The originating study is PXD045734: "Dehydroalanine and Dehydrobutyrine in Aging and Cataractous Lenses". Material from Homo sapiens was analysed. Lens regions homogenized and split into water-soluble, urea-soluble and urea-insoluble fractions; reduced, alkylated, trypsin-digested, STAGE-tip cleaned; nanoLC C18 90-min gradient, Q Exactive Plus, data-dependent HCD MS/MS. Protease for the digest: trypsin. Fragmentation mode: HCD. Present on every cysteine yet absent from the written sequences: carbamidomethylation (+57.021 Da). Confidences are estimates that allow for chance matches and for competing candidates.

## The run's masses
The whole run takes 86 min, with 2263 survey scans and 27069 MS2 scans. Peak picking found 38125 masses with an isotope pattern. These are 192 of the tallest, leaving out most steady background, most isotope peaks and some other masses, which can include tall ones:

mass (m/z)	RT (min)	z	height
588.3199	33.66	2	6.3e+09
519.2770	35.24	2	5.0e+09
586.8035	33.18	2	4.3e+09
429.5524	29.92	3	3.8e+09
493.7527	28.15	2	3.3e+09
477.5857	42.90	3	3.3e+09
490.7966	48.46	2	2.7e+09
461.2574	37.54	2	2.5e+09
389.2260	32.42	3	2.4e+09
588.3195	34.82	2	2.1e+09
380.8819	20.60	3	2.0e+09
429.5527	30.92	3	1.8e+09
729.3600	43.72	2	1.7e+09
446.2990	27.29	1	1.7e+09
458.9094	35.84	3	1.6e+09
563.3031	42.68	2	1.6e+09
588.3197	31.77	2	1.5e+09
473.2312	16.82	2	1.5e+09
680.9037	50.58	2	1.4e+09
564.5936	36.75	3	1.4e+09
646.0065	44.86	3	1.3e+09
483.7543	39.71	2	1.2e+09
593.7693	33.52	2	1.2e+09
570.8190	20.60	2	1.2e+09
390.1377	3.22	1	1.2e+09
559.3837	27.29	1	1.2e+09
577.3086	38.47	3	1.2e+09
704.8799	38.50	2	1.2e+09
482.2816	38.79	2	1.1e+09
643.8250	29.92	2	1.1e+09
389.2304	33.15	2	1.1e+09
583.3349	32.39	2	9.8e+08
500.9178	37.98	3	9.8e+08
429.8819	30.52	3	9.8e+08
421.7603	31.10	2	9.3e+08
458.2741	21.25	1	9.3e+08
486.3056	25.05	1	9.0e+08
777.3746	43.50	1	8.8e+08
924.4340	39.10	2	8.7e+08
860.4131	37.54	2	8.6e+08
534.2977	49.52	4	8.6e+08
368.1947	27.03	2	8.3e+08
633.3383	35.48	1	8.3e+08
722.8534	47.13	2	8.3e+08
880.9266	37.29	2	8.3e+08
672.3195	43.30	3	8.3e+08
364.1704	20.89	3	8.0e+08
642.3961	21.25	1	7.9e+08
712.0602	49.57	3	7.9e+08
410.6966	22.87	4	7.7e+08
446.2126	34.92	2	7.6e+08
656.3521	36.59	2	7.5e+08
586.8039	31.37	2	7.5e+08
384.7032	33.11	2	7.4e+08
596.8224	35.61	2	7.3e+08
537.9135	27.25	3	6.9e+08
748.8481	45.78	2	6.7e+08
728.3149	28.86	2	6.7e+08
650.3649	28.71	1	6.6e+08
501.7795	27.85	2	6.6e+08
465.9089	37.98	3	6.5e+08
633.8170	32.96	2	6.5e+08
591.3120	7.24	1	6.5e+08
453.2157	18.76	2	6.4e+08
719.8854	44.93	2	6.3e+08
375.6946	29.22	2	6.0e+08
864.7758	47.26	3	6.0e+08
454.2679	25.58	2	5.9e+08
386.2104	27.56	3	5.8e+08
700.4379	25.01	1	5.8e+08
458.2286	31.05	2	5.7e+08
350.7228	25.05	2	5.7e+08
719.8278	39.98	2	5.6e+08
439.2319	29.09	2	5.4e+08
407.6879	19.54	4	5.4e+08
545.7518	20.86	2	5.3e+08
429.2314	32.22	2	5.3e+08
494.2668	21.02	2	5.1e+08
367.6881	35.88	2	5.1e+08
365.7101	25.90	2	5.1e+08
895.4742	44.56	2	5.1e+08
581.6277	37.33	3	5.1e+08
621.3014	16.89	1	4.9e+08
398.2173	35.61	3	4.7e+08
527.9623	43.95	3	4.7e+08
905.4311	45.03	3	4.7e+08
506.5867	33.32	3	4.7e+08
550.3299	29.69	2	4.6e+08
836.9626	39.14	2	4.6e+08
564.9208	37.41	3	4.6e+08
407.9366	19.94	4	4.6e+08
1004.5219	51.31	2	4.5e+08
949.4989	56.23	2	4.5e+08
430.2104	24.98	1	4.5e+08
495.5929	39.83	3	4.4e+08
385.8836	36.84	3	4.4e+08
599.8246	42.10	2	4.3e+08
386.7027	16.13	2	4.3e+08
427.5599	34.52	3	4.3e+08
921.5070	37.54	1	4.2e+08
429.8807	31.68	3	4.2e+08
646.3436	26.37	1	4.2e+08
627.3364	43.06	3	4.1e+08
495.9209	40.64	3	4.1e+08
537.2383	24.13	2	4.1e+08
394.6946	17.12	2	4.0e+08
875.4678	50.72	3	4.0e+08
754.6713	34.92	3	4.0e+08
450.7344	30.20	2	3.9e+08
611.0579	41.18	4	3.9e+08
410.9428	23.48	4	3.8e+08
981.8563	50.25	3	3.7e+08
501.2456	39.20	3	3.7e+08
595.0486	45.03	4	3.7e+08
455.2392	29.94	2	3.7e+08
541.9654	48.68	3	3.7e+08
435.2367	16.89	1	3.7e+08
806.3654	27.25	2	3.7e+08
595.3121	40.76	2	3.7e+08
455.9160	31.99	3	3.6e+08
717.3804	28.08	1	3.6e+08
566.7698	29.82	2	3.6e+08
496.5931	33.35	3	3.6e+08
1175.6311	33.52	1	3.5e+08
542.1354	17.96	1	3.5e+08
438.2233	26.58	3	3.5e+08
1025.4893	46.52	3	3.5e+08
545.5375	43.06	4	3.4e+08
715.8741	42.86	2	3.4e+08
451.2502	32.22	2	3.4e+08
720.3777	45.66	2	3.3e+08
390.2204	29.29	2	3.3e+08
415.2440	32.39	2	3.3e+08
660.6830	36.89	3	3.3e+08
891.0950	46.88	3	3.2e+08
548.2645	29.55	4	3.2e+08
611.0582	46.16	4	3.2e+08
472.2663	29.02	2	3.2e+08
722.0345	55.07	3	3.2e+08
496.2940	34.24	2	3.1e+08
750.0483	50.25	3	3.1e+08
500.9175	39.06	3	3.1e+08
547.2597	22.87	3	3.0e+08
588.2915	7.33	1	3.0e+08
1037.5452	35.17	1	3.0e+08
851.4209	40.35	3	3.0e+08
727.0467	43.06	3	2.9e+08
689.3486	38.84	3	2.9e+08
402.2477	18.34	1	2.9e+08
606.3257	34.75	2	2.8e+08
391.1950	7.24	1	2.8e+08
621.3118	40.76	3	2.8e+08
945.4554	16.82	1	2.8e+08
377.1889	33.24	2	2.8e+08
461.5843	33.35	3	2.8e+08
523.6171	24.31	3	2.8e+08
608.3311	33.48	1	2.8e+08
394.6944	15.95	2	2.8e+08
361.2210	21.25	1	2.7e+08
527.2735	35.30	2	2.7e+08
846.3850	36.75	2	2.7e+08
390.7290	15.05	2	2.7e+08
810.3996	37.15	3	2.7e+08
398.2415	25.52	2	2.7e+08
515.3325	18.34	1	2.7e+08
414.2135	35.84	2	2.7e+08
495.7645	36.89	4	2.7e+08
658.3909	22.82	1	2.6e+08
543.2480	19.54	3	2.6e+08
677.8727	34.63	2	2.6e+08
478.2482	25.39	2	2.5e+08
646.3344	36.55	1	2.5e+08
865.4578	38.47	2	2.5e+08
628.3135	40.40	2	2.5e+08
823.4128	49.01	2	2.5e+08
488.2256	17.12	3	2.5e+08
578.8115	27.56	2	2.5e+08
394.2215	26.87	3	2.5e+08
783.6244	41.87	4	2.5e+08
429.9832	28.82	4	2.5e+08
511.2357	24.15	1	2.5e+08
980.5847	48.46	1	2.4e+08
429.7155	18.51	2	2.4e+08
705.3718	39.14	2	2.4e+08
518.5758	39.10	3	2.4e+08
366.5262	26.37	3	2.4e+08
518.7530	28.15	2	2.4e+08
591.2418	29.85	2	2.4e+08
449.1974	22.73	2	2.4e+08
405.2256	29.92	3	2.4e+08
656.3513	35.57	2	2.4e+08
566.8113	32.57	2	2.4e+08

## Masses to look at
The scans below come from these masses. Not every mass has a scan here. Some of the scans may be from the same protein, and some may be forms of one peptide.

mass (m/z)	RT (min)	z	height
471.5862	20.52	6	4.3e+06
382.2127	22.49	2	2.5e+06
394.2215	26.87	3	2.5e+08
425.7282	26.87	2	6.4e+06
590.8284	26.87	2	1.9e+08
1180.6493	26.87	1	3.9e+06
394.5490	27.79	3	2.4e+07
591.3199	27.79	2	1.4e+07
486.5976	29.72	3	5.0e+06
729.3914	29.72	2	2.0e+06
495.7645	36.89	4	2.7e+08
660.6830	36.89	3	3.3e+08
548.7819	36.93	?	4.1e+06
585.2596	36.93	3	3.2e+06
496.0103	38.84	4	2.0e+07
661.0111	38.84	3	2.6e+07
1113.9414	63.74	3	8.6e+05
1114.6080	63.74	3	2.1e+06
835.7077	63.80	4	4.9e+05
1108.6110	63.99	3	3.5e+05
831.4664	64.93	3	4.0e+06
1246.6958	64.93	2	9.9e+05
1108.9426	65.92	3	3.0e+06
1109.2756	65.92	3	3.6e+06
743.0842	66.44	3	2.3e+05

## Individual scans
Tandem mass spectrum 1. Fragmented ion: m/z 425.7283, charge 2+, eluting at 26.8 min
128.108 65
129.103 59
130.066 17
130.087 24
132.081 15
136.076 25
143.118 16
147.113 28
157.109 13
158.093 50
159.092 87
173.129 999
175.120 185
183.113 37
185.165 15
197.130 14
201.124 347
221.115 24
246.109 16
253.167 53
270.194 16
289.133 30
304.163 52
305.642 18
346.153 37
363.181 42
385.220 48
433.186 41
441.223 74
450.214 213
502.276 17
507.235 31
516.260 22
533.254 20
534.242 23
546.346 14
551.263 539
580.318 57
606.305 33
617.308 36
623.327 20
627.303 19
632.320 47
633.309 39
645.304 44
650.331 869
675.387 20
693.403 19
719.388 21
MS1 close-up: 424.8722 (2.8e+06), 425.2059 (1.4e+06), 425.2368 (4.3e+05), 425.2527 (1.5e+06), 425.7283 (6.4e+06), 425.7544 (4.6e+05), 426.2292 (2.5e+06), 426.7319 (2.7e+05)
Peptide matches: {"SIVTSGMR": "99%"}
From: Filensin (BFSP1, Q12934)
Annotation: 173.129 a2, 650.331 y6, 551.263 y5, 201.124 b2, 450.214 y4, 175.120 y1, 158.093 y1-NH3, 632.320 y6-H2O, 363.181 y3, 433.186 y4-NH3, 633.309 y6-NH3, 346.153 y3-NH3, 183.113 b2-H2O, 289.133 y2-NH3, 533.254 y5-H2O, 246.109 internal TSG, 157.109 y1-H2O

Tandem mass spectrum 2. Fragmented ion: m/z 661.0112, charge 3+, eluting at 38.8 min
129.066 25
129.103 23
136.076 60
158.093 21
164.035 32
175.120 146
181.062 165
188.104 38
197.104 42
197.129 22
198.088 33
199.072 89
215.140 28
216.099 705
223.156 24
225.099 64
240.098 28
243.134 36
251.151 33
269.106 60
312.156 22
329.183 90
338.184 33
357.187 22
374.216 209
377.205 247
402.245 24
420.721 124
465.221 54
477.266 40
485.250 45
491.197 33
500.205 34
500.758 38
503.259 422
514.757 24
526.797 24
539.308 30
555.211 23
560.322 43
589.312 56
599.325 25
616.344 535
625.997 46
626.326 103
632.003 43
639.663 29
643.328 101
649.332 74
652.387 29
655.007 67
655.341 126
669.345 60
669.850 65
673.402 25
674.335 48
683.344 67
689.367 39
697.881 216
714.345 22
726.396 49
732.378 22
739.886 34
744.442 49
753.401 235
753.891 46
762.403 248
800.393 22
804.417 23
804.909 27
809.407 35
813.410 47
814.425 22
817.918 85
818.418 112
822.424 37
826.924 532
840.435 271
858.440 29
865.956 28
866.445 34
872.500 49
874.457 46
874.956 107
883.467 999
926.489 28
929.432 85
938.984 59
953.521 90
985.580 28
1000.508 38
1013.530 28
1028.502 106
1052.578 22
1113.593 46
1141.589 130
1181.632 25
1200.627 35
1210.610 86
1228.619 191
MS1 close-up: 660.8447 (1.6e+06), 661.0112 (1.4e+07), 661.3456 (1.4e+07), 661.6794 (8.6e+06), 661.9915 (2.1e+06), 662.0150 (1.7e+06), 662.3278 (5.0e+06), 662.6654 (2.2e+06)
Peptide matches: {"SQLEEGREVLSHLQ[Deamidated]AQR": "98%"}
From: Filensin (BFSP1, Q12934)
Annotation: 883.467 y15 2+, 216.099 b2, 616.344 y5, 826.924 y14 2+, 503.259 y4, 840.435 y7, 762.403 y13 2+, 377.205 y6 2+, 753.401 y6, 697.881 y12 2+, 374.216 y3, 1228.619 b11, 175.120 y1, 1141.589 b10, 655.341 prec-NH3 3+, 420.721 y7 2+, 818.418 y14-NH3 2+, 874.956 y15-NH3 2+, 1028.502 b9, 953.521 y8, 329.183 b3, 199.072 b2-NH3, 1210.610 b11-H2O, 929.432 b8, 817.918 y14-H2O 2+, 655.007 prec-H2O 3+, 683.344 b12 2+, 225.099 internal SH, 938.984 y16-NH3 2+, 589.312 y15 3+, 465.221 b8 2+, 674.335 b12-H2O 2+, 1113.593 a10, 753.891 y13-NH3 2+, 874.457 y15-H2O 2+, 485.250 y4-H2O, 632.003 y16 3+, 197.104 internal SH-CO, 477.266 y8 2+, 689.367 y12-NH3 2+, 188.104 a2, 1000.508 a9, 822.424 y7-H2O, 243.134 internal LE, 1200.627 a11, 739.886 b13 2+, 251.151 internal HL, 198.088 b2-H2O, 338.184 internal LSH, 215.140 internal LE-CO, 1181.632 y10, 223.156 internal HL-CO, 526.797 y9 2+, 514.757 b9 2+, 800.393 b7, 357.187 y3-NH3, 312.156 b3-NH3, 158.093 y1-NH3

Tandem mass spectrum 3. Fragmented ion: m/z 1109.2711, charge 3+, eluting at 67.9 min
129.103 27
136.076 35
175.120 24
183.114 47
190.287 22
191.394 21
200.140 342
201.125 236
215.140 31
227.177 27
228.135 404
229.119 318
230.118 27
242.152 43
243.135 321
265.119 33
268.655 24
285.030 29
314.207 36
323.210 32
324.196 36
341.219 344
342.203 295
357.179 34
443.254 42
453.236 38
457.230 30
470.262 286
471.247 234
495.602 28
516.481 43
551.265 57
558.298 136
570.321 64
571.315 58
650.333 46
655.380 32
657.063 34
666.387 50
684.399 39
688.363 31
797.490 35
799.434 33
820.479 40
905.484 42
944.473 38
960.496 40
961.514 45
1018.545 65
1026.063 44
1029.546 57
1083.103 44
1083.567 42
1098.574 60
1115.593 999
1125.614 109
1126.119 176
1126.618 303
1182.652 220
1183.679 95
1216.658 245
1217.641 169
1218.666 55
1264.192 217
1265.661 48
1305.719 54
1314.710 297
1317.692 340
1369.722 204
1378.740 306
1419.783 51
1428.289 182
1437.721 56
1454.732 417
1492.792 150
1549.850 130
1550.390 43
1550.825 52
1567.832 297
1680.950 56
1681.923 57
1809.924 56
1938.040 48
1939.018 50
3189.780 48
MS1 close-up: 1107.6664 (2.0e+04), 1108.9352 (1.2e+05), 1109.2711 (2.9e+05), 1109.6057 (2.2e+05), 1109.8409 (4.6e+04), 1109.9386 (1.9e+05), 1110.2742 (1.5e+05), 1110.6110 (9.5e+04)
Peptide matches: {"NLLEVQTYISILQQ[Deamidated]IIHTTPPASIVTSGMR isolated at M+1": "75%", "N[Deamidated]LLEVQTYISILQQ[Deamidated]IIHTTPPASIVTSGMR": "10%"}
From: Filensin (BFSP1, Q12934)
Annotation (best match): 1115.593 y11, 1454.732 y14, 228.135 b2, 341.219 b3, 200.140 a2, 1317.692 y13, 243.135 internal LE, 229.119 internal EV, 1378.740 y25 2+, 1126.618 y21 2+ 13C, 1314.710 y24 2+, 1567.832 y15, 342.203 internal LEV, 470.262 b4, 1216.658 y12, 201.125 internal IS, 1182.652 y22 2+, 1264.192 y23 2+, 1369.722 y25-H2O 2+, 1428.289 y26 2+, 1126.119 y21 2+, 1492.792 y27 2+, 558.298 y11 2+, 1018.545 y10, 1098.574 y11-NH3, 551.265 y5, 1437.721 y14-NH3, 1305.719 y24-H2O 2+, 1550.825 y15-NH3, 1419.783 y26-NH3 2+, 1938.040 y18, 183.114 internal IS-H2O, 650.333 y6, 961.514 b8, 1026.063 y19 2+, 242.152 internal LQ, 905.484 y17 2+, 960.496 y18-H2O 2+, 453.236 b4-NH3, 944.473 b8-NH3, 324.196 b3-NH3, 314.207 internal ISI, 136.076 imm Y, 357.179 internal EVQ, 265.119 internal TY, 323.210 b3-H2O, 215.140 internal LE-CO, 227.177 internal LL, 175.120 y1

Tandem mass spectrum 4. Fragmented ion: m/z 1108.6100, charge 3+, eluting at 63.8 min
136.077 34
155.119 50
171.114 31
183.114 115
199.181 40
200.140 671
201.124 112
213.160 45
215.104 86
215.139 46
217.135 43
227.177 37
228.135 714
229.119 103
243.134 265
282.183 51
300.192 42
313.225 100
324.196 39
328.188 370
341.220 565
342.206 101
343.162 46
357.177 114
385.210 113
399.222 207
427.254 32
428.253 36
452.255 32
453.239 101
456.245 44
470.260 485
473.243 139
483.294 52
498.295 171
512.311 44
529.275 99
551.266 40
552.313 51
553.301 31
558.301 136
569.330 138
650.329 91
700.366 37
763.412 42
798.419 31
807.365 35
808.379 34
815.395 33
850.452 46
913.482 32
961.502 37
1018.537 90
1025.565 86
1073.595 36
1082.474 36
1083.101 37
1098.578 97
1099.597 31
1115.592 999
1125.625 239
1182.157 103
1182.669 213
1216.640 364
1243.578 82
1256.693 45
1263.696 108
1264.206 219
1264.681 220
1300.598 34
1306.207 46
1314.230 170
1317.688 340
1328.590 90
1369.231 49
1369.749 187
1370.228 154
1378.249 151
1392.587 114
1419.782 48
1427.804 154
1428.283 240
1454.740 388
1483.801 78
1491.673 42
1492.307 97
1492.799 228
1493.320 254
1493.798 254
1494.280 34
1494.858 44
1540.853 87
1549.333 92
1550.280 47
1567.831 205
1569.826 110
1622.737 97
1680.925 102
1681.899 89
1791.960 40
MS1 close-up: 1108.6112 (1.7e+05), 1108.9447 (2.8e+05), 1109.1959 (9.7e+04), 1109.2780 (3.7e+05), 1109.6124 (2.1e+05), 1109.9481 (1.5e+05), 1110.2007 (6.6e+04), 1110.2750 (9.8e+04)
Peptide matches: {"NLLEVQTYISILQQIIHTTPPASIVTSGMR": "99%"}
From: Filensin (BFSP1, Q12934)
Annotation: 1115.592 y11, 228.135 b2, 200.140 a2, 341.220 b3, 470.260 b4, 1454.740 y14, 1216.640 y12, 1317.688 y13, 243.134 internal LE, 1125.625 y21 2+, 1492.799 y27 2+ 13C, 1264.206 y23 2+ 13C, 1182.669 y22 2+ 13C, 1567.831 y15, 1314.230 y24 2+, 1378.249 y25 2+, 569.330 b5, 558.301 y11 2+, 183.114 internal IS-H2O, 357.177 internal EVQ, 201.124 internal IS, 1263.696 y23 2+, 1182.157 y22 2+, 229.119 internal EV, 1680.925 y16, 342.206 internal LEV, 453.239 b4-NH3, 313.225 a3, 1492.307 y27 2+, 1098.578 y11-NH3, 650.329 y6, 1018.537 y10, 1025.565 y19 2+, 1483.801 y27-NH3 2+, 483.294 internal ILQQ, 282.183 internal SIV-H2O, 1369.231 y25-H2O 2+, 850.452 y8, 215.139 internal LE-CO, 213.160 internal IV, 1256.693 b11-H2O, 763.412 y7, 300.192 internal SIV, 551.266 y5, 199.181 internal LL-CO, 1791.960 y17-NH3, 324.196 b3-NH3, 227.177 internal LL, 961.502 b8, 1073.595 y20-NH3 2+, 136.077 imm Y, 452.255 b4-H2O

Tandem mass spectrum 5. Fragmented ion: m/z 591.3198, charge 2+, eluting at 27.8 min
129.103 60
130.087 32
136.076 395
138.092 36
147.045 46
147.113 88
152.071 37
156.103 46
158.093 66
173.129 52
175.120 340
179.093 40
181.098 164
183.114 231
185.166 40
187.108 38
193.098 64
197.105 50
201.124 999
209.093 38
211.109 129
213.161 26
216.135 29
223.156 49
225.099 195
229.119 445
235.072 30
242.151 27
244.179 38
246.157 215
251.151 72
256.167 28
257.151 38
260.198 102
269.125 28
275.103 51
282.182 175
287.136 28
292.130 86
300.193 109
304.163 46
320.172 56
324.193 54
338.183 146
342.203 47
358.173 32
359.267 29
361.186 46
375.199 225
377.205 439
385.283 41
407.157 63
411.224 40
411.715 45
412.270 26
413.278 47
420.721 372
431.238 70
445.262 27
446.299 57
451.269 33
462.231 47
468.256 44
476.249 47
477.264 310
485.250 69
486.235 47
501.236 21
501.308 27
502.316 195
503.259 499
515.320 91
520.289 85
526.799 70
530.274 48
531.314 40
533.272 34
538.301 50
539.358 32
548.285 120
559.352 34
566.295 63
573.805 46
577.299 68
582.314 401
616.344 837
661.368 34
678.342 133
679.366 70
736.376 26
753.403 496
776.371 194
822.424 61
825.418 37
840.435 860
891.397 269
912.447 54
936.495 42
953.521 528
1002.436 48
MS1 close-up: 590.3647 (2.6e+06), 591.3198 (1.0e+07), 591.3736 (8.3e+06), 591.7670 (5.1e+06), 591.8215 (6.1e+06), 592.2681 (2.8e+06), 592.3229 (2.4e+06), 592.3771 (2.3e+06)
Compared with scan 2, this peptide measures about 799.39 Da lighter. Recurring here: that scan's y5, y6, y6 2+, y7, y7 2+, y8, y8 2+ and y9 2+. Shifted by that mass: scan 2's b9 to 229.119 (b2 here), b10 to 342.203 (b3 here).
Peptide matches: {"EVLSHLQAQ[Deamidated]R": "99%"}
From: Filensin (BFSP1, Q12934)
Annotation: 201.124 a2, 840.435 y7, 616.344 y5, 953.521 y8, 503.259 y4, 753.403 y6, 229.119 b2, 377.205 y6 2+, 582.314 prec-H2O 2+, 420.721 y7 2+, 175.120 y1, 477.264 y8 2+, 375.199 y3, 225.099 internal SH, 282.182 internal VLS-H2O, 338.183 internal LSH, 211.109 b2-H2O, 548.285 b5-H2O, 300.193 internal VLS, 251.151 internal HL, 526.799 y9 2+, 485.250 y4-H2O, 158.093 y1-NH3, 566.295 b5, 822.424 y7-H2O, 320.172 internal LSH-H2O, 324.193 b3-H2O, 197.105 internal SH-CO, 538.301 a5, 223.156 internal HL-CO, 342.203 b3, 486.235 y4-NH3, 304.163 y2, 411.715 y7-H2O 2+, 468.256 y8-H2O 2+, 936.495 y8-NH3, 185.166 internal VL-CO, 411.224 b4-H2O, 661.368 b6-H2O, 451.269 internal LSHL, 358.173 y3-NH3, 287.136 y2-NH3, 242.151 internal LQ, 736.376 y6-NH3, 213.161 internal VL

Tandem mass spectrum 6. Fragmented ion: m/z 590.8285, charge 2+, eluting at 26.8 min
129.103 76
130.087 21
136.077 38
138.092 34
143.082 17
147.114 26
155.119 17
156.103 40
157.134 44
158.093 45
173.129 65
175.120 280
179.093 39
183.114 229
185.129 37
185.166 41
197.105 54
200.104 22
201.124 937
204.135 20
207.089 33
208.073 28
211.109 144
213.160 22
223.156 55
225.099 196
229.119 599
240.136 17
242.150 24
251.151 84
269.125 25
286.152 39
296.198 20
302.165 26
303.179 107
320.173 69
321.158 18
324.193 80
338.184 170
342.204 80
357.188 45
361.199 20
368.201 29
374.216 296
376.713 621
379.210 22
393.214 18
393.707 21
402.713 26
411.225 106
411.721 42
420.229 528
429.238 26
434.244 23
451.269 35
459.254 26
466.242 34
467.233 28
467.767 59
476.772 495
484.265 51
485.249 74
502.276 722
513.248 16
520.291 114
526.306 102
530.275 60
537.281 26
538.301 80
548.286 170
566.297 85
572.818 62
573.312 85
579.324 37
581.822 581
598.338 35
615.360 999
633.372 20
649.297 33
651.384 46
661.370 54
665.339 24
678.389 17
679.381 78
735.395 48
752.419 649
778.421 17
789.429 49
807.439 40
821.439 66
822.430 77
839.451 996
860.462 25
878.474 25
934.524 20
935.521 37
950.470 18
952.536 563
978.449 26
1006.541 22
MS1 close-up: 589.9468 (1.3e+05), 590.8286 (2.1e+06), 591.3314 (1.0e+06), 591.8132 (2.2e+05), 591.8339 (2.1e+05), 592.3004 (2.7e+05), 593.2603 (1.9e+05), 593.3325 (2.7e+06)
Against scan 5, this peptide measures about 0.98 Da lighter. Shared peaks include that scan's b2, b3, b5 and y1. Moved by the same mass: that scan's y2 to 303.179, y3 to 374.216, y4 to 502.276, y5 to 615.360, y6 to 752.419.
Peptide matches: {"EVLSHLQAQR": "99%"}
From: Filensin (BFSP1, Q12934)
Annotation: 615.360 y5, 839.451 y7, 201.124 a2, 502.276 y4, 752.419 y6, 376.713 y6 2+, 229.119 b2, 581.822 prec-H2O 2+, 952.536 y8, 420.229 y7 2+, 476.772 y8 2+, 374.216 y3, 175.120 y1, 225.099 internal SH, 548.286 b5-H2O, 338.184 internal LSH, 211.109 b2-H2O, 303.179 y2, 411.225 b4-H2O, 526.306 y9 2+, 566.297 b5, 251.151 internal HL, 324.193 b3-H2O, 538.301 a5, 342.204 b3, 679.381 b6, 822.430 y7-NH3, 485.249 y4-NH3, 320.173 internal LSH-H2O, 821.439 y7-H2O, 467.767 y8-H2O 2+, 223.156 internal HL-CO, 661.370 b6-H2O, 197.105 internal SH-CO, 484.265 y4-H2O, 789.429 b7-H2O, 735.395 y6-NH3, 651.384 a6, 158.093 y1-NH3, 357.188 y3-NH3, 411.721 y7-NH3 2+, 185.166 internal VL-CO, 807.439 b7, 286.152 y2-NH3, 598.338 y5-NH3, 451.269 internal LSHL, 466.242 internal SHLQ, 207.089 internal SH-H2O, 368.201 y6-NH3 2+, 429.238 b4, 878.474 b8, 860.462 b8-H2O, 242.150 internal LQ, 200.104 internal QA, 213.160 internal VL, 379.210 internal HLQ, 1006.541 b9, 934.524 y8-H2O

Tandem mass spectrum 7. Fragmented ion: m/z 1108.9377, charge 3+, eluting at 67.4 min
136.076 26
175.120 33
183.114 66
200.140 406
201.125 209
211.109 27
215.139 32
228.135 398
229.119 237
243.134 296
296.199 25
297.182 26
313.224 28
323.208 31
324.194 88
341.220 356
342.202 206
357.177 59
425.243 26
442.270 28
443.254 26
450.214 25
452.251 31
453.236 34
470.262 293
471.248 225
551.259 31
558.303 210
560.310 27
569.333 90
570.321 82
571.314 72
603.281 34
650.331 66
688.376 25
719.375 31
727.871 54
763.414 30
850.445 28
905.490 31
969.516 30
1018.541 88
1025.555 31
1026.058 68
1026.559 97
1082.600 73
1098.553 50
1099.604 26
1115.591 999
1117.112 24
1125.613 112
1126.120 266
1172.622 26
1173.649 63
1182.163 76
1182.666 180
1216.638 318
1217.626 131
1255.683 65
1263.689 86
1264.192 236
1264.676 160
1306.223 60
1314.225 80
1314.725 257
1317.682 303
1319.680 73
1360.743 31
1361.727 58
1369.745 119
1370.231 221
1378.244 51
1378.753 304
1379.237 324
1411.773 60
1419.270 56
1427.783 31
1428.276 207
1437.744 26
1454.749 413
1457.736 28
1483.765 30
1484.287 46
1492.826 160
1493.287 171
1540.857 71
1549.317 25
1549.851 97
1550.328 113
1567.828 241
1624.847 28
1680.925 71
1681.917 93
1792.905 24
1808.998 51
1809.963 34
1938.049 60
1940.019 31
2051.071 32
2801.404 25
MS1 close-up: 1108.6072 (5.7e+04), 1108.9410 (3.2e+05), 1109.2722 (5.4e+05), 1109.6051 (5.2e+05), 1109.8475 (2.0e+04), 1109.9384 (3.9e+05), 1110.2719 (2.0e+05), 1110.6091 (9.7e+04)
Relative to scan 4, this peptide measures about 0.98 Da heavier. The peaks in common include scan 4's y10, y11, y11 2+, y12, y13, y14, y15 and y16. Moved by the same mass, divided by the ion's charge: scan 4's y19 2+ to 1026.058, y21 2+ to 1126.120, y22 2+ to 1182.666, y23 2+ to 1264.192, y24 2+ to 1314.725.
Peptide matches: {"NLLEVQTYISILQQ[Deamidated]IIHTTPPASIVTSGMR": "85%", "NLLEVQTYISILQ[Deamidated]QIIHTTPPASIVTSGMR": "10%"}
From: Filensin (BFSP1, Q12934)
Annotation (best match): 1115.591 y11, 1454.749 y14, 200.140 a2, 228.135 b2, 341.220 b3, 1216.638 y12, 1378.753 y25 2+, 1317.682 y13, 243.134 internal LE, 470.262 b4, 1126.120 y21 2+, 1314.725 y24 2+, 1567.828 y15, 229.119 internal EV, 1264.192 y23 2+, 1370.231 y25-NH3 2+, 558.303 y11 2+, 201.125 internal IS, 1428.276 y26 2+, 342.202 internal LEV, 1182.666 y22 2+, 1369.745 y25-H2O 2+, 1026.559 y19 2+ 13C, 1681.917 y16 13C, 569.333 b5, 324.194 b3-NH3, 1018.541 y10, 1082.600 y20 2+, 1680.925 y16, 1026.058 y19 2+, 183.114 internal IS-H2O, 650.331 y6, 1255.683 y23-NH3 2+, 1173.649 y22-H2O 2+, 1938.049 y18, 357.177 internal EVQ, 1419.270 y26-H2O 2+, 727.871 y14 2+, 1098.553 y11-NH3, 1484.287 y27-NH3 2+, 453.236 b4-NH3, 1809.963 y17, 175.120 y1, 2051.071 y19, 215.139 internal LE-CO, 719.375 y14-NH3 2+, 452.251 b4-H2O, 323.208 b3-H2O, 905.490 y17 2+, 551.259 y5, 763.414 y7, 969.516 y18 2+, 442.270 a4, 313.224 a3, 850.445 y8, 211.109 b2-NH3, 1437.744 y14-NH3, 136.076 imm Y, 450.214 y4, 1549.317 y28 2+, 1117.112 y21-H2O 2+, 1792.905 y17-NH3

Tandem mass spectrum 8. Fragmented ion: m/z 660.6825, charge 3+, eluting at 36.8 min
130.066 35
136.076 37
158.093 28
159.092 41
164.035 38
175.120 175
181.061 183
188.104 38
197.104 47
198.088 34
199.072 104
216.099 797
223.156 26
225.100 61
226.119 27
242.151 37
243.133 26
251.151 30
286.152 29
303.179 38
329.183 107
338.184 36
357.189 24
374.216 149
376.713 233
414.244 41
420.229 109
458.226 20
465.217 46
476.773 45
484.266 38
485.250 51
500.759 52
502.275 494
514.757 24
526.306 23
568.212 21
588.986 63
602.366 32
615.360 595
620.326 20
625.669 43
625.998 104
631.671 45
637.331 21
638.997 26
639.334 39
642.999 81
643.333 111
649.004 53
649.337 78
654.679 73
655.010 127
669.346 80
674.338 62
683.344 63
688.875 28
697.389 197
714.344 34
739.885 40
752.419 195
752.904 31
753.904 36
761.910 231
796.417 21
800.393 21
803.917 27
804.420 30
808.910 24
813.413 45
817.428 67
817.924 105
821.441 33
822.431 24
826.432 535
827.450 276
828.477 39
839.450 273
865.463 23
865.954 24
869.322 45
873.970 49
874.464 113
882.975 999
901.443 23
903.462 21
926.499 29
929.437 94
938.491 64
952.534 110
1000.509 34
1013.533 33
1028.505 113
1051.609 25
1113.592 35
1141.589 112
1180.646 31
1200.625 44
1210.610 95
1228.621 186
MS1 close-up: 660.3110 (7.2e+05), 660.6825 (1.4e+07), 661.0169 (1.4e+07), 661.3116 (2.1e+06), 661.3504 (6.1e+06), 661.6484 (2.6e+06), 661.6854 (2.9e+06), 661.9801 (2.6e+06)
Compared with scan 2, this peptide measures about 0.99 Da lighter. The peaks in common include that scan's b9, b9 2+, b10, b11, b12 2+, b13 2+, y1 and y3. Shifted by that mass, divided by the ion's charge: scan 2's y4 to 502.275, y5 to 615.360, y6 to 752.419, y6 2+ to 376.713, y7 to 839.450.
Peptide matches: {"SQLEEGREVLSHLQAQR": "99%"}
From: Filensin (BFSP1, Q12934)
Annotation: 882.975 y15 2+, 216.099 b2, 615.360 y5, 826.432 y14 2+, 502.275 y4, 839.450 y7, 376.713 y6 2+, 761.910 y13 2+, 697.389 y12 2+, 752.419 y6, 1228.621 b11, 175.120 y1, 374.216 y3, 655.010 prec-NH3 3+, 874.464 y15-NH3 2+, 1028.505 b9, 1141.589 b10, 952.534 y8, 420.229 y7 2+, 329.183 b3, 817.924 y14-NH3 2+, 199.072 b2-NH3, 1210.610 b11-H2O, 929.437 b8, 654.679 prec-H2O 3+, 817.428 y14-H2O 2+, 938.491 y16-NH3 2+, 588.986 y15 3+, 683.344 b12 2+, 674.338 b12-H2O 2+, 225.100 internal SH, 485.250 y4-NH3, 873.970 y15-H2O 2+, 197.104 internal SH-CO, 465.217 b8 2+, 476.773 y8 2+, 631.671 y16 3+, 1200.625 a11, 739.885 b13 2+, 484.266 y4-H2O, 303.179 y2, 188.104 a2, 242.151 internal QL, 338.184 internal LSH, 1113.592 a10, 198.088 b2-H2O, 1000.509 a9, 821.441 y7-H2O, 752.904 y13-H2O 2+, 1180.646 y10, 251.151 internal HL, 804.420 b14 2+ 13C, 286.152 y2-NH3, 158.093 y1-NH3, 688.875 y12-NH3 2+, 803.917 b14 2+, 243.133 internal LE, 223.156 internal HL-CO, 1051.609 y9, 514.757 b9 2+, 822.431 y7-NH3, 357.189 y3-NH3, 901.443 a8, 526.306 y9 2+, 903.462 b16 2+, 800.393 b7, 458.226 b4

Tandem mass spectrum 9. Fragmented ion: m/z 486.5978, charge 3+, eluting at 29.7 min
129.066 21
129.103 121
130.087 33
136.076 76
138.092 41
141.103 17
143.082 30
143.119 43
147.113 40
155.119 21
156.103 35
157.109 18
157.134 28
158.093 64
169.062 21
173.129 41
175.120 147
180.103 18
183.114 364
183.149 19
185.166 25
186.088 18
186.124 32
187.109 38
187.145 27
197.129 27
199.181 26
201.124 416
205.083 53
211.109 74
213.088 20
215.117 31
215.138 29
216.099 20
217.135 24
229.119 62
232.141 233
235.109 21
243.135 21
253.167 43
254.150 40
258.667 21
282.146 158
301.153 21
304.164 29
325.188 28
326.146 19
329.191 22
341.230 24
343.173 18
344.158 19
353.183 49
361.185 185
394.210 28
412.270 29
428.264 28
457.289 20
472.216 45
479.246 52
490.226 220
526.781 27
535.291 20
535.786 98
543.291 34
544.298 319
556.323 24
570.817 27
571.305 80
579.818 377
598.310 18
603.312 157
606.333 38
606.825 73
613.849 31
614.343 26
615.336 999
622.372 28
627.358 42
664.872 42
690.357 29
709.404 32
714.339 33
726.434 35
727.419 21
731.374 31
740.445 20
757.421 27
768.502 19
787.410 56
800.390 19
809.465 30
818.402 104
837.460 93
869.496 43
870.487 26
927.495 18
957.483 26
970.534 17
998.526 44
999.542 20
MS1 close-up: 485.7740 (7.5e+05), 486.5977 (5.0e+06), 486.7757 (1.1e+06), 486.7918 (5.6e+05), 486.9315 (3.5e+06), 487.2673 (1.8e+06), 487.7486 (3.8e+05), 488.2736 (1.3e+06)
Peptide matches: {"EVAALRSQLEEGR": "99%"}
From: Filensin (BFSP1, Q12934)
Annotation: 615.336 y11 2+, 201.124 a2, 579.818 y10 2+, 544.298 y9 2+, 232.141 y2, 490.226 y4, 361.185 y3, 282.146 b3-H2O, 603.312 y5, 175.120 y1, 818.402 y7, 535.786 y9-NH3 2+, 837.460 b8-H2O, 571.305 y10-NH3 2+, 211.109 b2-H2O, 606.825 y11-NH3 2+, 158.093 y1-NH3, 229.119 b2, 479.246 y8-NH3 2+, 353.183 b4-H2O, 472.216 y4-H2O, 664.872 y12 2+, 606.333 y11-H2O 2+, 714.339 y6-NH3, 709.404 b7-H2O, 731.374 y6, 215.117 y2-NH3, 143.082 internal AA, 412.270 internal AALR, 215.138 internal LE-CO, 622.372 b6-H2O, 428.264 internal ALRS, 570.817 y10-H2O 2+, 957.483 y8-NH3, 341.230 internal ALR, 243.135 internal LE, 727.419 b7, 535.291 y9-H2O 2+, 216.099 internal SQ, 344.158 y3-NH3, 800.390 y7-H2O, 343.173 y3-H2O, 157.109 y1-H2O

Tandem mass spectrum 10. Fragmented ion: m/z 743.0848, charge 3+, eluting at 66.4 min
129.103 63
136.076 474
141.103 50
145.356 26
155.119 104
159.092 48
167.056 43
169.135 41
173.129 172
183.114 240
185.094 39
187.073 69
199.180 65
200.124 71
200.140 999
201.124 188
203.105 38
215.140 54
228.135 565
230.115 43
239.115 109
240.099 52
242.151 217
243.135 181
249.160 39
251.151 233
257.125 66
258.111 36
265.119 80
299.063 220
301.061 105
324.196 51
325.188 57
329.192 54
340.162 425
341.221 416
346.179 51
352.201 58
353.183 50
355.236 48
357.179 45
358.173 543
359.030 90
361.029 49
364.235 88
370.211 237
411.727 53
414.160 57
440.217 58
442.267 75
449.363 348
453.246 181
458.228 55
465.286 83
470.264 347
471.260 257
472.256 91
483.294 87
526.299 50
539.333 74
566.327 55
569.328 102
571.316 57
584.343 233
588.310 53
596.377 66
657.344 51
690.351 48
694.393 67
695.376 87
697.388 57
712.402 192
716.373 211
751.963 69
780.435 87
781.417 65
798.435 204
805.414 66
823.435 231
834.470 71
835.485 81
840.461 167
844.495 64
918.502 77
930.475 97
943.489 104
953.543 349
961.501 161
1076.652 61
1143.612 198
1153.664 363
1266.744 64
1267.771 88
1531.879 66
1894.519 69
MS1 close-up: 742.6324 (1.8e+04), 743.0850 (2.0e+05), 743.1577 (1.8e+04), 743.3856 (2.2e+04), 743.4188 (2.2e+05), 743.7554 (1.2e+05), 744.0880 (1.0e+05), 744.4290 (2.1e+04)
Compared with scan 4, the neutral mass is about 1096.58 Da lighter. Shared peaks include scan 4's b2, b3, b4, b5 and b8. Moved by the same mass: that scan's y14 to 358.173 (y3 here), y15 to 471.260 (y4 here), y16 to 584.343 (y5 here).
Peptide matches: {"NLLEVQTYISILQQIIHTT": "99%"}
From: Filensin (BFSP1, Q12934)
Annotation: 200.140 a2, 228.135 b2, 358.173 y3, 136.076 imm Y, 340.162 y3-H2O, 341.221 b3, 1153.664 y10, 953.543 y8, 470.264 b4, 471.260 y4, 183.114 internal IS-H2O, 370.211 internal LQQ, 584.343 y5, 251.151 internal IH, 823.435 y7-NH3, 242.151 internal LQ, 798.435 b7, 1143.612 b10-H2O, 712.402 y6, 201.124 internal IS, 453.246 y4-H2O, 243.135 internal LE, 173.129 internal IS-CO, 840.461 y7, 961.501 b8, 239.115 internal HT, 943.489 b8-H2O, 569.328 b5, 364.235 internal IIH, 695.376 y6-NH3, 483.294 internal ILQQ, 780.435 b7-H2O, 465.286 internal IIHT, 265.119 internal TY, 442.267 a4, 694.393 y6-H2O, 257.125 internal QQ, 781.417 b7-NH3, 1266.744 y11, 352.201 internal IHT, 697.388 b6, 458.228 internal EVQT, 566.327 y5-H2O, 215.140 internal LE-CO, 411.727 y7-H2O 2+, 324.196 b3-NH3, 355.236 internal ILQ, 357.179 internal EVQ, 230.115 internal QT, 203.105 y2-H2O

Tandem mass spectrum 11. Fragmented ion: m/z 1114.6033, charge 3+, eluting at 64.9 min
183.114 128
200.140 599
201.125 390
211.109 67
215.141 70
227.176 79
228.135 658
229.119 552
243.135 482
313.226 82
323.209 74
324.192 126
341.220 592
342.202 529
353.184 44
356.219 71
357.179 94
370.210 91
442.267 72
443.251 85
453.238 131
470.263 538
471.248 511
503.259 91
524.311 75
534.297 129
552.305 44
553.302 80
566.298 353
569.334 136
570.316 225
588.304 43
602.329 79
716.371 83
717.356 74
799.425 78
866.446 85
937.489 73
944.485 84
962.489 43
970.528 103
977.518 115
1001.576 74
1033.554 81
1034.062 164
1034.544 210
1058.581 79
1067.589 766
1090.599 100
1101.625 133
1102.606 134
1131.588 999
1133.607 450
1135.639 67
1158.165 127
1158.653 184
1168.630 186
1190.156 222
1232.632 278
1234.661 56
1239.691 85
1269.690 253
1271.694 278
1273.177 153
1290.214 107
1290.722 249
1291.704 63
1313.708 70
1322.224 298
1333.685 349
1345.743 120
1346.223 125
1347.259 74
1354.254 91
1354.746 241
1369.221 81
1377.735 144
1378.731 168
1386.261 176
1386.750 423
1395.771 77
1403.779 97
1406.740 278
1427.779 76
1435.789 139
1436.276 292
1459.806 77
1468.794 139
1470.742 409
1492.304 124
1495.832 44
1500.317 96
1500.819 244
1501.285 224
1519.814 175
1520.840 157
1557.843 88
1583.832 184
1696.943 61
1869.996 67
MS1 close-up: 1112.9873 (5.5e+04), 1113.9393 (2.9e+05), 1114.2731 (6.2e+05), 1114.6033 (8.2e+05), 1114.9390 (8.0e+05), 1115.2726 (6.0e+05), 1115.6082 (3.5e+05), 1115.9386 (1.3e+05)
Peptide matches: {"NLLEVQ[Deamidated]TYISILQQIIHTTPPASIVTSGM[Oxidation]R isolated at M+1": "80%", "N[Deamidated]LLEVQTYISILQQIIHTTPPASIVTSGM[Oxidation]R isolated at M+1": "10%"}
From: Filensin (BFSP1, Q12934)
Annotation (best match): 1131.588 y11, 1067.589 y11-CH4SO, 228.135 b2, 200.140 a2, 341.220 b3, 229.119 internal EV, 470.263 b4, 342.202 internal LEV, 471.248 internal LEVQ[Deamidated], 243.135 internal LE, 1133.607 y21 2+, 1386.750 y25 2+, 1470.742 y14, 201.125 internal IS, 566.298 y11 2+, 1333.685 y13, 1322.224 y24 2+, 1436.276 y26 2+, 1232.632 y12, 1271.694 y23 2+, 1406.740 y14-CH4SO, 1269.690 y13-CH4SO, 1290.722 y24-CH4SO 2+ 13C, 1354.746 y25-CH4SO 2+, 1190.156 y22 2+, 1034.544 y10, 1168.630 y12-CH4SO, 1583.832 y15, 1034.062 y19 2+ 13C, 1273.177 b23-NH3 2+, 1377.735 y25-H2O 2+, 569.334 b5, 1101.625 y21-CH4SO 2+, 453.238 b4-NH3, 534.297 y11-CH4SO 2+, 183.114 internal IS-H2O, 1158.165 y22-CH4SO 2+, 324.192 b3-NH3, 1290.214 y24-CH4SO 2+, 503.259 y5-CH4SO, 370.210 internal LQQ, 1239.691 y23-CH4SO 2+, 866.446 y8, 944.485 b8-H2O, 313.226 a3, 1033.554 y19 2+, 227.176 internal LL, 602.329 y6-CH4SO, 799.425 b7, 323.209 b3-H2O, 937.489 y9, 442.267 a4, 356.219 internal LLE, 1313.708 y24-NH3 2+, 215.141 internal LE-CO, 211.109 b2-NH3, 353.184 internal PPAS, 552.305 b5-NH3, 962.489 b8

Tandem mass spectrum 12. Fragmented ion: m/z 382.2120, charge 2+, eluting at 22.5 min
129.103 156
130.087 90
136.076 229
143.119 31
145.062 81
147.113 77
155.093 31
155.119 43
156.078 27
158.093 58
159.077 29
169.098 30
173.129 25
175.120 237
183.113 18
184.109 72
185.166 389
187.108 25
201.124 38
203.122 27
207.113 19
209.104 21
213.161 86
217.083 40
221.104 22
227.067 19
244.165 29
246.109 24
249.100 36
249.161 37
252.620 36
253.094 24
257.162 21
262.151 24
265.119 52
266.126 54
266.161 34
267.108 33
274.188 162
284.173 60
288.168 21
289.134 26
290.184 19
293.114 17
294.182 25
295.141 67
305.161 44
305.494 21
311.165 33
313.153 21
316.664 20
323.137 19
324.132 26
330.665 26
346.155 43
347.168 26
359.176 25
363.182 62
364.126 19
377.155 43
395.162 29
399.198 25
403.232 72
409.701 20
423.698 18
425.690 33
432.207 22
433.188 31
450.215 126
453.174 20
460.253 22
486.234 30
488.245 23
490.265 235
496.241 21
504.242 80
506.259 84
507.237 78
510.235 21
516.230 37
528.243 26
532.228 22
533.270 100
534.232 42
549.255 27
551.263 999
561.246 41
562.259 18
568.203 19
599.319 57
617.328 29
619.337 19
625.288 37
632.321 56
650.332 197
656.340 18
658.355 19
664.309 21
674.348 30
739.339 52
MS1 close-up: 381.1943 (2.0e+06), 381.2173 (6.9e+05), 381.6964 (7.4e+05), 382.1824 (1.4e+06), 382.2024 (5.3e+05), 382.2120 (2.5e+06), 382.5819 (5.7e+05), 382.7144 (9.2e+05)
Compared with scan 1, this peptide measures about 87.03 Da lighter. The peaks in common include scan 1's y1, y3, y4, y5 and y6.
Peptide matches: {"IVTSGMR": "99%"}
From: Filensin (BFSP1, Q12934)
Annotation: 551.263 y5, 185.166 a2, 175.120 y1, 650.332 y6, 450.215 y4, 213.161 b2, 363.182 y3, 158.093 y1-NH3, 632.321 y6-H2O, 346.155 y3-NH3, 534.232 y5-NH3, 433.188 y4-NH3, 289.134 y2-NH3, 246.109 internal TSG, 432.207 y4-H2O, 316.664 y6-H2O 2+

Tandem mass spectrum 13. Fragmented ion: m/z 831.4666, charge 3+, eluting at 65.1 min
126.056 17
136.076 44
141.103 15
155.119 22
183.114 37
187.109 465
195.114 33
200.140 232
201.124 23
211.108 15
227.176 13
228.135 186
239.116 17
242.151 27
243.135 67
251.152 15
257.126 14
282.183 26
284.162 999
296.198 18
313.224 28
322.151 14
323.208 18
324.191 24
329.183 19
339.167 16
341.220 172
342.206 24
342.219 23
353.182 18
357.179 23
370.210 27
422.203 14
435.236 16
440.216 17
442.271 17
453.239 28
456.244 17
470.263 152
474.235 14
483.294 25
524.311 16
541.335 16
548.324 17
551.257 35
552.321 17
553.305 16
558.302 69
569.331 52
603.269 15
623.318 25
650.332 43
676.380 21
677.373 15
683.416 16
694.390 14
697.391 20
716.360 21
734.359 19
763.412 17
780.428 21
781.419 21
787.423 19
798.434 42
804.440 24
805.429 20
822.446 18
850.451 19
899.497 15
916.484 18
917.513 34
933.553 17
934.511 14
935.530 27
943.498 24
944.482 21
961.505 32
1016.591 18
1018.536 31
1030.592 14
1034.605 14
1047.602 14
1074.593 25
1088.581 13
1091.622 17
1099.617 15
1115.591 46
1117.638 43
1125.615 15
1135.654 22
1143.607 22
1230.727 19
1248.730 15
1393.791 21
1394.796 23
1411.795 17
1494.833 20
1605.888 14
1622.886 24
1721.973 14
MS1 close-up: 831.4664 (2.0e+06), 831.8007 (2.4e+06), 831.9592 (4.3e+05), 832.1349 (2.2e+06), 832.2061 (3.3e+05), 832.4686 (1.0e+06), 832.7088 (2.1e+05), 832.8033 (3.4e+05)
Compared with scan 10, the neutral mass is about 265.15 Da heavier. The peaks in common include scan 10's b2, b3, b4, b5, b6, b7 and b8. Shifted by that mass: scan 10's y3 to 623.318 (y6 here).
Peptide matches: {"NLLEVQTYISILQQIIHTTPPA": "99%"}
From: Filensin (BFSP1, Q12934)
Annotation: 284.162 y3, 187.109 y2, 200.140 a2, 228.135 b2, 341.220 b3, 470.263 b4, 243.135 internal LE, 569.331 b5, 136.076 imm Y, 798.434 b7, 183.114 internal IS-H2O, 195.114 internal PP, 961.505 b8, 313.224 a3, 453.239 b4-NH3, 370.210 internal LQQ, 242.151 internal LQ, 1074.593 b9, 483.294 internal ILQQ, 623.318 y6, 342.206 internal LEV, 943.498 b8-H2O, 324.191 b3-NH3, 357.179 internal EVQ, 201.124 internal IS, 1143.607 b10-H2O, 781.419 b7-NH3, 780.428 b7-H2O, 944.482 b8-NH3, 697.391 b6, 329.183 internal VQT, 323.208 b3-H2O, 239.116 internal HT, 442.271 a4, 339.167 internal EVQ-H2O, 553.305 y10 2+, 541.335 a5, 211.108 b2-NH3, 251.152 internal IH, 257.126 internal QQ, 227.176 internal LL, 1088.581 y10-NH3

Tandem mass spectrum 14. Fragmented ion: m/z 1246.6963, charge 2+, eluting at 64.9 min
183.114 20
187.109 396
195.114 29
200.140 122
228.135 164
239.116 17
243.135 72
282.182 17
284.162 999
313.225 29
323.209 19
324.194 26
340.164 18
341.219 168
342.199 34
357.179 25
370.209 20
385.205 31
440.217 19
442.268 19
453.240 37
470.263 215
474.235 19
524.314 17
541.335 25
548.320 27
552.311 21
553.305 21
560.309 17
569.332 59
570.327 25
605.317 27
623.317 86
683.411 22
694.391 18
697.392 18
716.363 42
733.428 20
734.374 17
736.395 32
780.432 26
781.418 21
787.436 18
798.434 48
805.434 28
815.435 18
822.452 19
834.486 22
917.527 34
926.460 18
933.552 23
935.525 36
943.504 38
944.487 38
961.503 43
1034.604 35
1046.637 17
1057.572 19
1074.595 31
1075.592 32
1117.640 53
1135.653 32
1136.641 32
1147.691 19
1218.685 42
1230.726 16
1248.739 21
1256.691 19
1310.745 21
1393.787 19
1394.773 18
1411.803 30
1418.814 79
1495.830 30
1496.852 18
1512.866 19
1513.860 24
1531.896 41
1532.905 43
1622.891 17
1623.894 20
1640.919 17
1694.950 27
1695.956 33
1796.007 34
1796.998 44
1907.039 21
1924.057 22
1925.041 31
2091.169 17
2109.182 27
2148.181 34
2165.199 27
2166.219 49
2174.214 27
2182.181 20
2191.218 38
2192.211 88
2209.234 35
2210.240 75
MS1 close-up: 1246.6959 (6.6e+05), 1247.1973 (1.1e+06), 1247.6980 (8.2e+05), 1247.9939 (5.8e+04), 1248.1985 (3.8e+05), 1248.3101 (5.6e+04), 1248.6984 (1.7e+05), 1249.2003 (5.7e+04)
Same neutral mass as scan 13, in a different charge state and at about the same time. Shared peaks include scan 13's b5, b6, b7, b8, b9, y2, y3 and y6.
Peptide matches: {"NLLEVQTYISILQQIIHTTPPA": "99%"}
From: Filensin (BFSP1, Q12934)
Annotation: 284.162 y3, 187.109 y2, 470.263 b4, 341.219 b3, 228.135 b2, 200.140 a2, 2192.211 b19-NH3, 623.317 y6, 1418.814 y13, 2210.240 b19 13C, 243.135 internal LE, 569.332 b5, 798.434 b7, 1796.998 y16 13C, 961.503 b8, 1532.905 y14 13C, 1218.685 y11, 1531.896 y14, 944.487 b8-NH3, 2191.218 b19-H2O, 943.504 b8-H2O, 453.240 b4-NH3, 2209.234 b19, 1796.007 y16, 1695.956 y15 13C, 1075.592 b9 13C, 736.395 y7, 1074.595 b9, 385.205 y4, 313.225 a3, 195.114 internal PP, 1694.950 y15, 780.432 b7-H2O, 324.194 b3-NH3, 357.179 internal EVQ, 541.335 a5, 1513.860 y14-H2O, 1924.057 y17, 1907.039 y17-NH3, 781.418 b7-NH3, 552.311 b5-NH3, 370.209 internal LQQ, 323.209 b3-H2O, 1256.691 b11-H2O, 1057.572 b9-NH3, 442.268 a4, 340.164 internal HTT, 697.392 b6, 239.116 internal HT, 2091.169 b18-NH3

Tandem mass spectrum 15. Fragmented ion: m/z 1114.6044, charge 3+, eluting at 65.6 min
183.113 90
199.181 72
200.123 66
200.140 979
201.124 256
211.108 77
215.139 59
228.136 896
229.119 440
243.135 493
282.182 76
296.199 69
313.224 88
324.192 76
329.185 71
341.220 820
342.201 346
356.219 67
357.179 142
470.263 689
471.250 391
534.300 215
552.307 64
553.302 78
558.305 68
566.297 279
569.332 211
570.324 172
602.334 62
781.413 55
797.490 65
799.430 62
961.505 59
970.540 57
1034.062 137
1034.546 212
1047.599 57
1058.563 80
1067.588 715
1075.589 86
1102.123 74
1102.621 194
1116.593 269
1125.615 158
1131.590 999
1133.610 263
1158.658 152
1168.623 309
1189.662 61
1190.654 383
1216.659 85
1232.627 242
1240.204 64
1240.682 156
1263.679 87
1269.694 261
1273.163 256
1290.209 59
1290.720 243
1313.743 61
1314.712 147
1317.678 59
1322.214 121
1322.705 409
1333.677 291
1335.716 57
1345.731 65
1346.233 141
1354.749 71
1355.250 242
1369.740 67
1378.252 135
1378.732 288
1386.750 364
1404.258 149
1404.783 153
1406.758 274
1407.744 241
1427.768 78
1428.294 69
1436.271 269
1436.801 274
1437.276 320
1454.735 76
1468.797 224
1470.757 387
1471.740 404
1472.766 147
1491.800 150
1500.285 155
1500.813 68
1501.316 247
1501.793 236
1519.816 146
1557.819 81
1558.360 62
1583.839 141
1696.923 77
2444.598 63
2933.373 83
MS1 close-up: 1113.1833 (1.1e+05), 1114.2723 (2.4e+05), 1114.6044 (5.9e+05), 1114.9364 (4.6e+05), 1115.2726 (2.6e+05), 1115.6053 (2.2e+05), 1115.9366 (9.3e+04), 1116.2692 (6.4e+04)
Peptide matches: {"NLLEVQTYISILQ[Deamidated]QIIHTTPPASIVTSGM[Oxidation]R isolated at M+1": "70%", "N[Deamidated]LLEVQTYISILQ[Deamidated]QIIHTTPPASIVTSGM[Oxidation]R": "5%", "N[Deamidated]LLEVQTYISILQQ[Deamidated]IIHTTPPASIVTSGM[Oxidation]R": "5%"}
From: Filensin (BFSP1, Q12934), if the peptide is right
Annotation (best match): 1131.590 y11, 200.140 a2, 228.136 b2, 341.220 b3, 1067.588 y11-CH4SO, 470.263 b4, 243.135 internal LE, 229.119 internal EV, 1322.705 y24 2+, 1470.757 y14, 1190.654 y22 2+, 1386.750 y25 2+, 1333.677 y13, 566.297 y11 2+, 1436.271 y26 2+, 1269.694 y13-CH4SO, 1273.163 b23-NH3 2+, 201.124 internal IS, 1501.316 b28-H2O 2+, 1290.720 y24-CH4SO 2+, 1232.627 y12, 1355.250 y25-CH4SO 2+ 13C, 1501.793 b28-NH3 2+, 1468.797 y27-CH4SO 2+, 534.300 y11-CH4SO 2+, 1034.546 y10, 569.332 b5, 1125.615 y21-NH3 2+, 1158.658 y22-CH4SO 2+, 1491.800 y27-H2O 2+, 357.179 internal EVQ, 1583.839 y15, 1034.062 y19 2+, 1378.252 y25-NH3 2+, 183.113 internal IS-H2O, 313.224 a3, 1263.679 y23-NH3 2+, 1427.768 y26-NH3 2+, 211.108 b2-NH3, 1696.923 y16, 324.192 b3-NH3, 329.185 internal VQT, 1354.749 y25-CH4SO 2+, 1500.813 y27 2+, 356.219 internal LLE, 552.307 b5-NH3, 961.505 b8, 215.139 internal LE-CO, 970.540 y10-CH4SO, 781.413 b7-NH3

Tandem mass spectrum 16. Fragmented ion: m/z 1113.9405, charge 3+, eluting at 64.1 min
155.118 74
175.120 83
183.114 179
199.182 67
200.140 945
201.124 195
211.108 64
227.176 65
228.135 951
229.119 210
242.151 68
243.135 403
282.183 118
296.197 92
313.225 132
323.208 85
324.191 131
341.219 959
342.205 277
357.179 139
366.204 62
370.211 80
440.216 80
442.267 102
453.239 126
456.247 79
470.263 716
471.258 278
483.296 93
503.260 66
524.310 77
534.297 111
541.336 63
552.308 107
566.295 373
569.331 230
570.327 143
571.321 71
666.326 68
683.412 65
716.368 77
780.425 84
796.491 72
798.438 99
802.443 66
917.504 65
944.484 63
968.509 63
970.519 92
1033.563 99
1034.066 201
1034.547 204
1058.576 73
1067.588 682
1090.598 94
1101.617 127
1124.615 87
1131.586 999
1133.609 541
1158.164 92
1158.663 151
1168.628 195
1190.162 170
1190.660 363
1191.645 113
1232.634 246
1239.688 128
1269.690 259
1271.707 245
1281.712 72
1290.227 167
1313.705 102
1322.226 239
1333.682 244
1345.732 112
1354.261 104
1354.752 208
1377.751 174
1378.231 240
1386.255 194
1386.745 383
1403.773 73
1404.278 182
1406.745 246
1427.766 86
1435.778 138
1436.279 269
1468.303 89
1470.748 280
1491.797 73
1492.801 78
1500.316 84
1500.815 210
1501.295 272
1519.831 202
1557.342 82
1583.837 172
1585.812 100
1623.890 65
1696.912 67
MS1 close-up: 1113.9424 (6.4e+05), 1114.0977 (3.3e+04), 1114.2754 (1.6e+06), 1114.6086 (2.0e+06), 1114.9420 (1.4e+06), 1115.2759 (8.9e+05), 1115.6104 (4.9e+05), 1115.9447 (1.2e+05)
Against scan 4, the neutral mass is about 15.99 Da heavier. The peaks in common include scan 4's b2, b3, b4 and b5. Moved by the same mass, divided by the ion's charge: that scan's y6 to 666.326, y11 to 1131.586, y11 2+ to 566.295, y12 to 1232.634, y13 to 1333.682.
Peptide matches: {"NLLEVQTYISILQQIIHTTPPASIVTSGM[Oxidation]R": "99%"}
From: Filensin (BFSP1, Q12934)
Annotation: 1131.586 y11, 341.219 b3, 228.135 b2, 200.140 a2, 470.263 b4, 1067.588 y11-CH4SO, 1133.609 y21 2+, 243.135 internal LE, 1386.745 y25 2+ 13C, 566.295 y11 2+, 1190.660 y22 2+ 13C, 1470.748 y14, 342.205 internal LEV, 1436.279 y26 2+ 13C, 1269.690 y13-CH4SO, 1406.745 y14-CH4SO, 1232.634 y12, 1271.707 y23 2+, 1333.682 y13, 1322.226 y24 2+, 569.331 b5, 1500.815 b28-H2O 2+, 229.119 internal EV, 1519.831 y15-CH4SO, 1034.066 y19 2+ 13C, 201.124 internal IS, 1386.255 y25 2+, 183.114 internal IS-H2O, 1583.837 y15, 1190.162 y22 2+, 1290.227 y24-CH4SO 2+, 1158.663 y22-CH4SO 2+ 13C, 357.179 internal EVQ, 1435.778 y26 2+, 313.225 a3, 324.191 b3-NH3, 1239.688 y23-CH4SO 2+, 1101.617 y21-CH4SO 2+, 453.239 b4-NH3, 534.297 y11-CH4SO 2+, 552.308 b5-NH3, 442.267 a4, 1313.705 y24-NH3 2+, 798.438 b7, 1033.563 y19 2+, 483.296 internal ILQQ, 1158.164 y22-CH4SO 2+, 1468.303 y27-CH4SO 2+, 1124.615 y21-H2O 2+, 323.208 b3-H2O, 1500.316 y27 2+, 780.425 b7-H2O, 175.120 y1, 370.211 internal LQQ, 1491.797 y27-NH3 2+, 666.326 y6, 242.151 internal LQ, 199.182 internal LL-CO, 1696.912 y16, 802.443 y8-CH4SO, 503.260 y5-CH4SO, 227.176 internal LL, 211.108 b2-NH3, 968.509 y18-NH3 2+, 944.484 b8-NH3, 541.336 a5

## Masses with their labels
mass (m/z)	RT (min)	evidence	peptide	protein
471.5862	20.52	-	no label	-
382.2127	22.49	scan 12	IVTSGMR	BFSP1
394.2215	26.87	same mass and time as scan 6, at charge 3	EVLSHLQAQR	BFSP1
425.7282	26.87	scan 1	SIVTSGMR	BFSP1
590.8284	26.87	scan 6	EVLSHLQAQR	BFSP1
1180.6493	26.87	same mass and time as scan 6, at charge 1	EVLSHLQAQR	BFSP1
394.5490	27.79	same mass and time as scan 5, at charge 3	EVLSHLQAQ[Deamidated]R	BFSP1
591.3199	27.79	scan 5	EVLSHLQAQ[Deamidated]R	BFSP1
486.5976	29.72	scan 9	EVAALRSQLEEGR	BFSP1
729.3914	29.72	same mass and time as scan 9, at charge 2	EVAALRSQLEEGR	BFSP1
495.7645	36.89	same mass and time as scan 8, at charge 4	SQLEEGREVLSHLQAQR	BFSP1
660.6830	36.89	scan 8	SQLEEGREVLSHLQAQR	BFSP1
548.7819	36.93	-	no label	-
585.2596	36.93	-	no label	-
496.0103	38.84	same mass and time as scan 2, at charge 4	SQLEEGREVLSHLQ[Deamidated]AQR	BFSP1
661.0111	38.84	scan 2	SQLEEGREVLSHLQ[Deamidated]AQR	BFSP1
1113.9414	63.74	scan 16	NLLEVQTYISILQQIIHTTPPASIVTSGM[Oxidation]R	BFSP1
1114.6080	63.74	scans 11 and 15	NLLEVQ[Deamidated]TYISILQQIIHTTPPASIVTSGM[Oxidation]R isolated at M+1 (uncertain)	BFSP1
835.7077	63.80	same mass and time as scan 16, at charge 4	NLLEVQTYISILQQIIHTTPPASIVTSGM[Oxidation]R	BFSP1
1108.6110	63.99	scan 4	NLLEVQTYISILQQIIHTTPPASIVTSGMR	BFSP1
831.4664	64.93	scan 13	NLLEVQTYISILQQIIHTTPPA	BFSP1
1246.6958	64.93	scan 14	NLLEVQTYISILQQIIHTTPPA	BFSP1
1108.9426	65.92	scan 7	NLLEVQTYISILQQ[Deamidated]IIHTTPPASIVTSGMR (site uncertain)	BFSP1
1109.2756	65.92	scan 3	NLLEVQTYISILQQ[Deamidated]IIHTTPPASIVTSGMR isolated at M+1 (uncertain)	BFSP1
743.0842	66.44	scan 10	NLLEVQTYISILQQIIHTT	BFSP1

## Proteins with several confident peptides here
- Scans 1, 2, 3, 4, 5, 6, 7, 8, 9, 10, 11, 12, 13, 14 and 16: 8 peptides of Filensin (BFSP1, Q12934). These scans cover residues 179-208 and 217-239 of its 665 residues. Scan 15 may belong here too.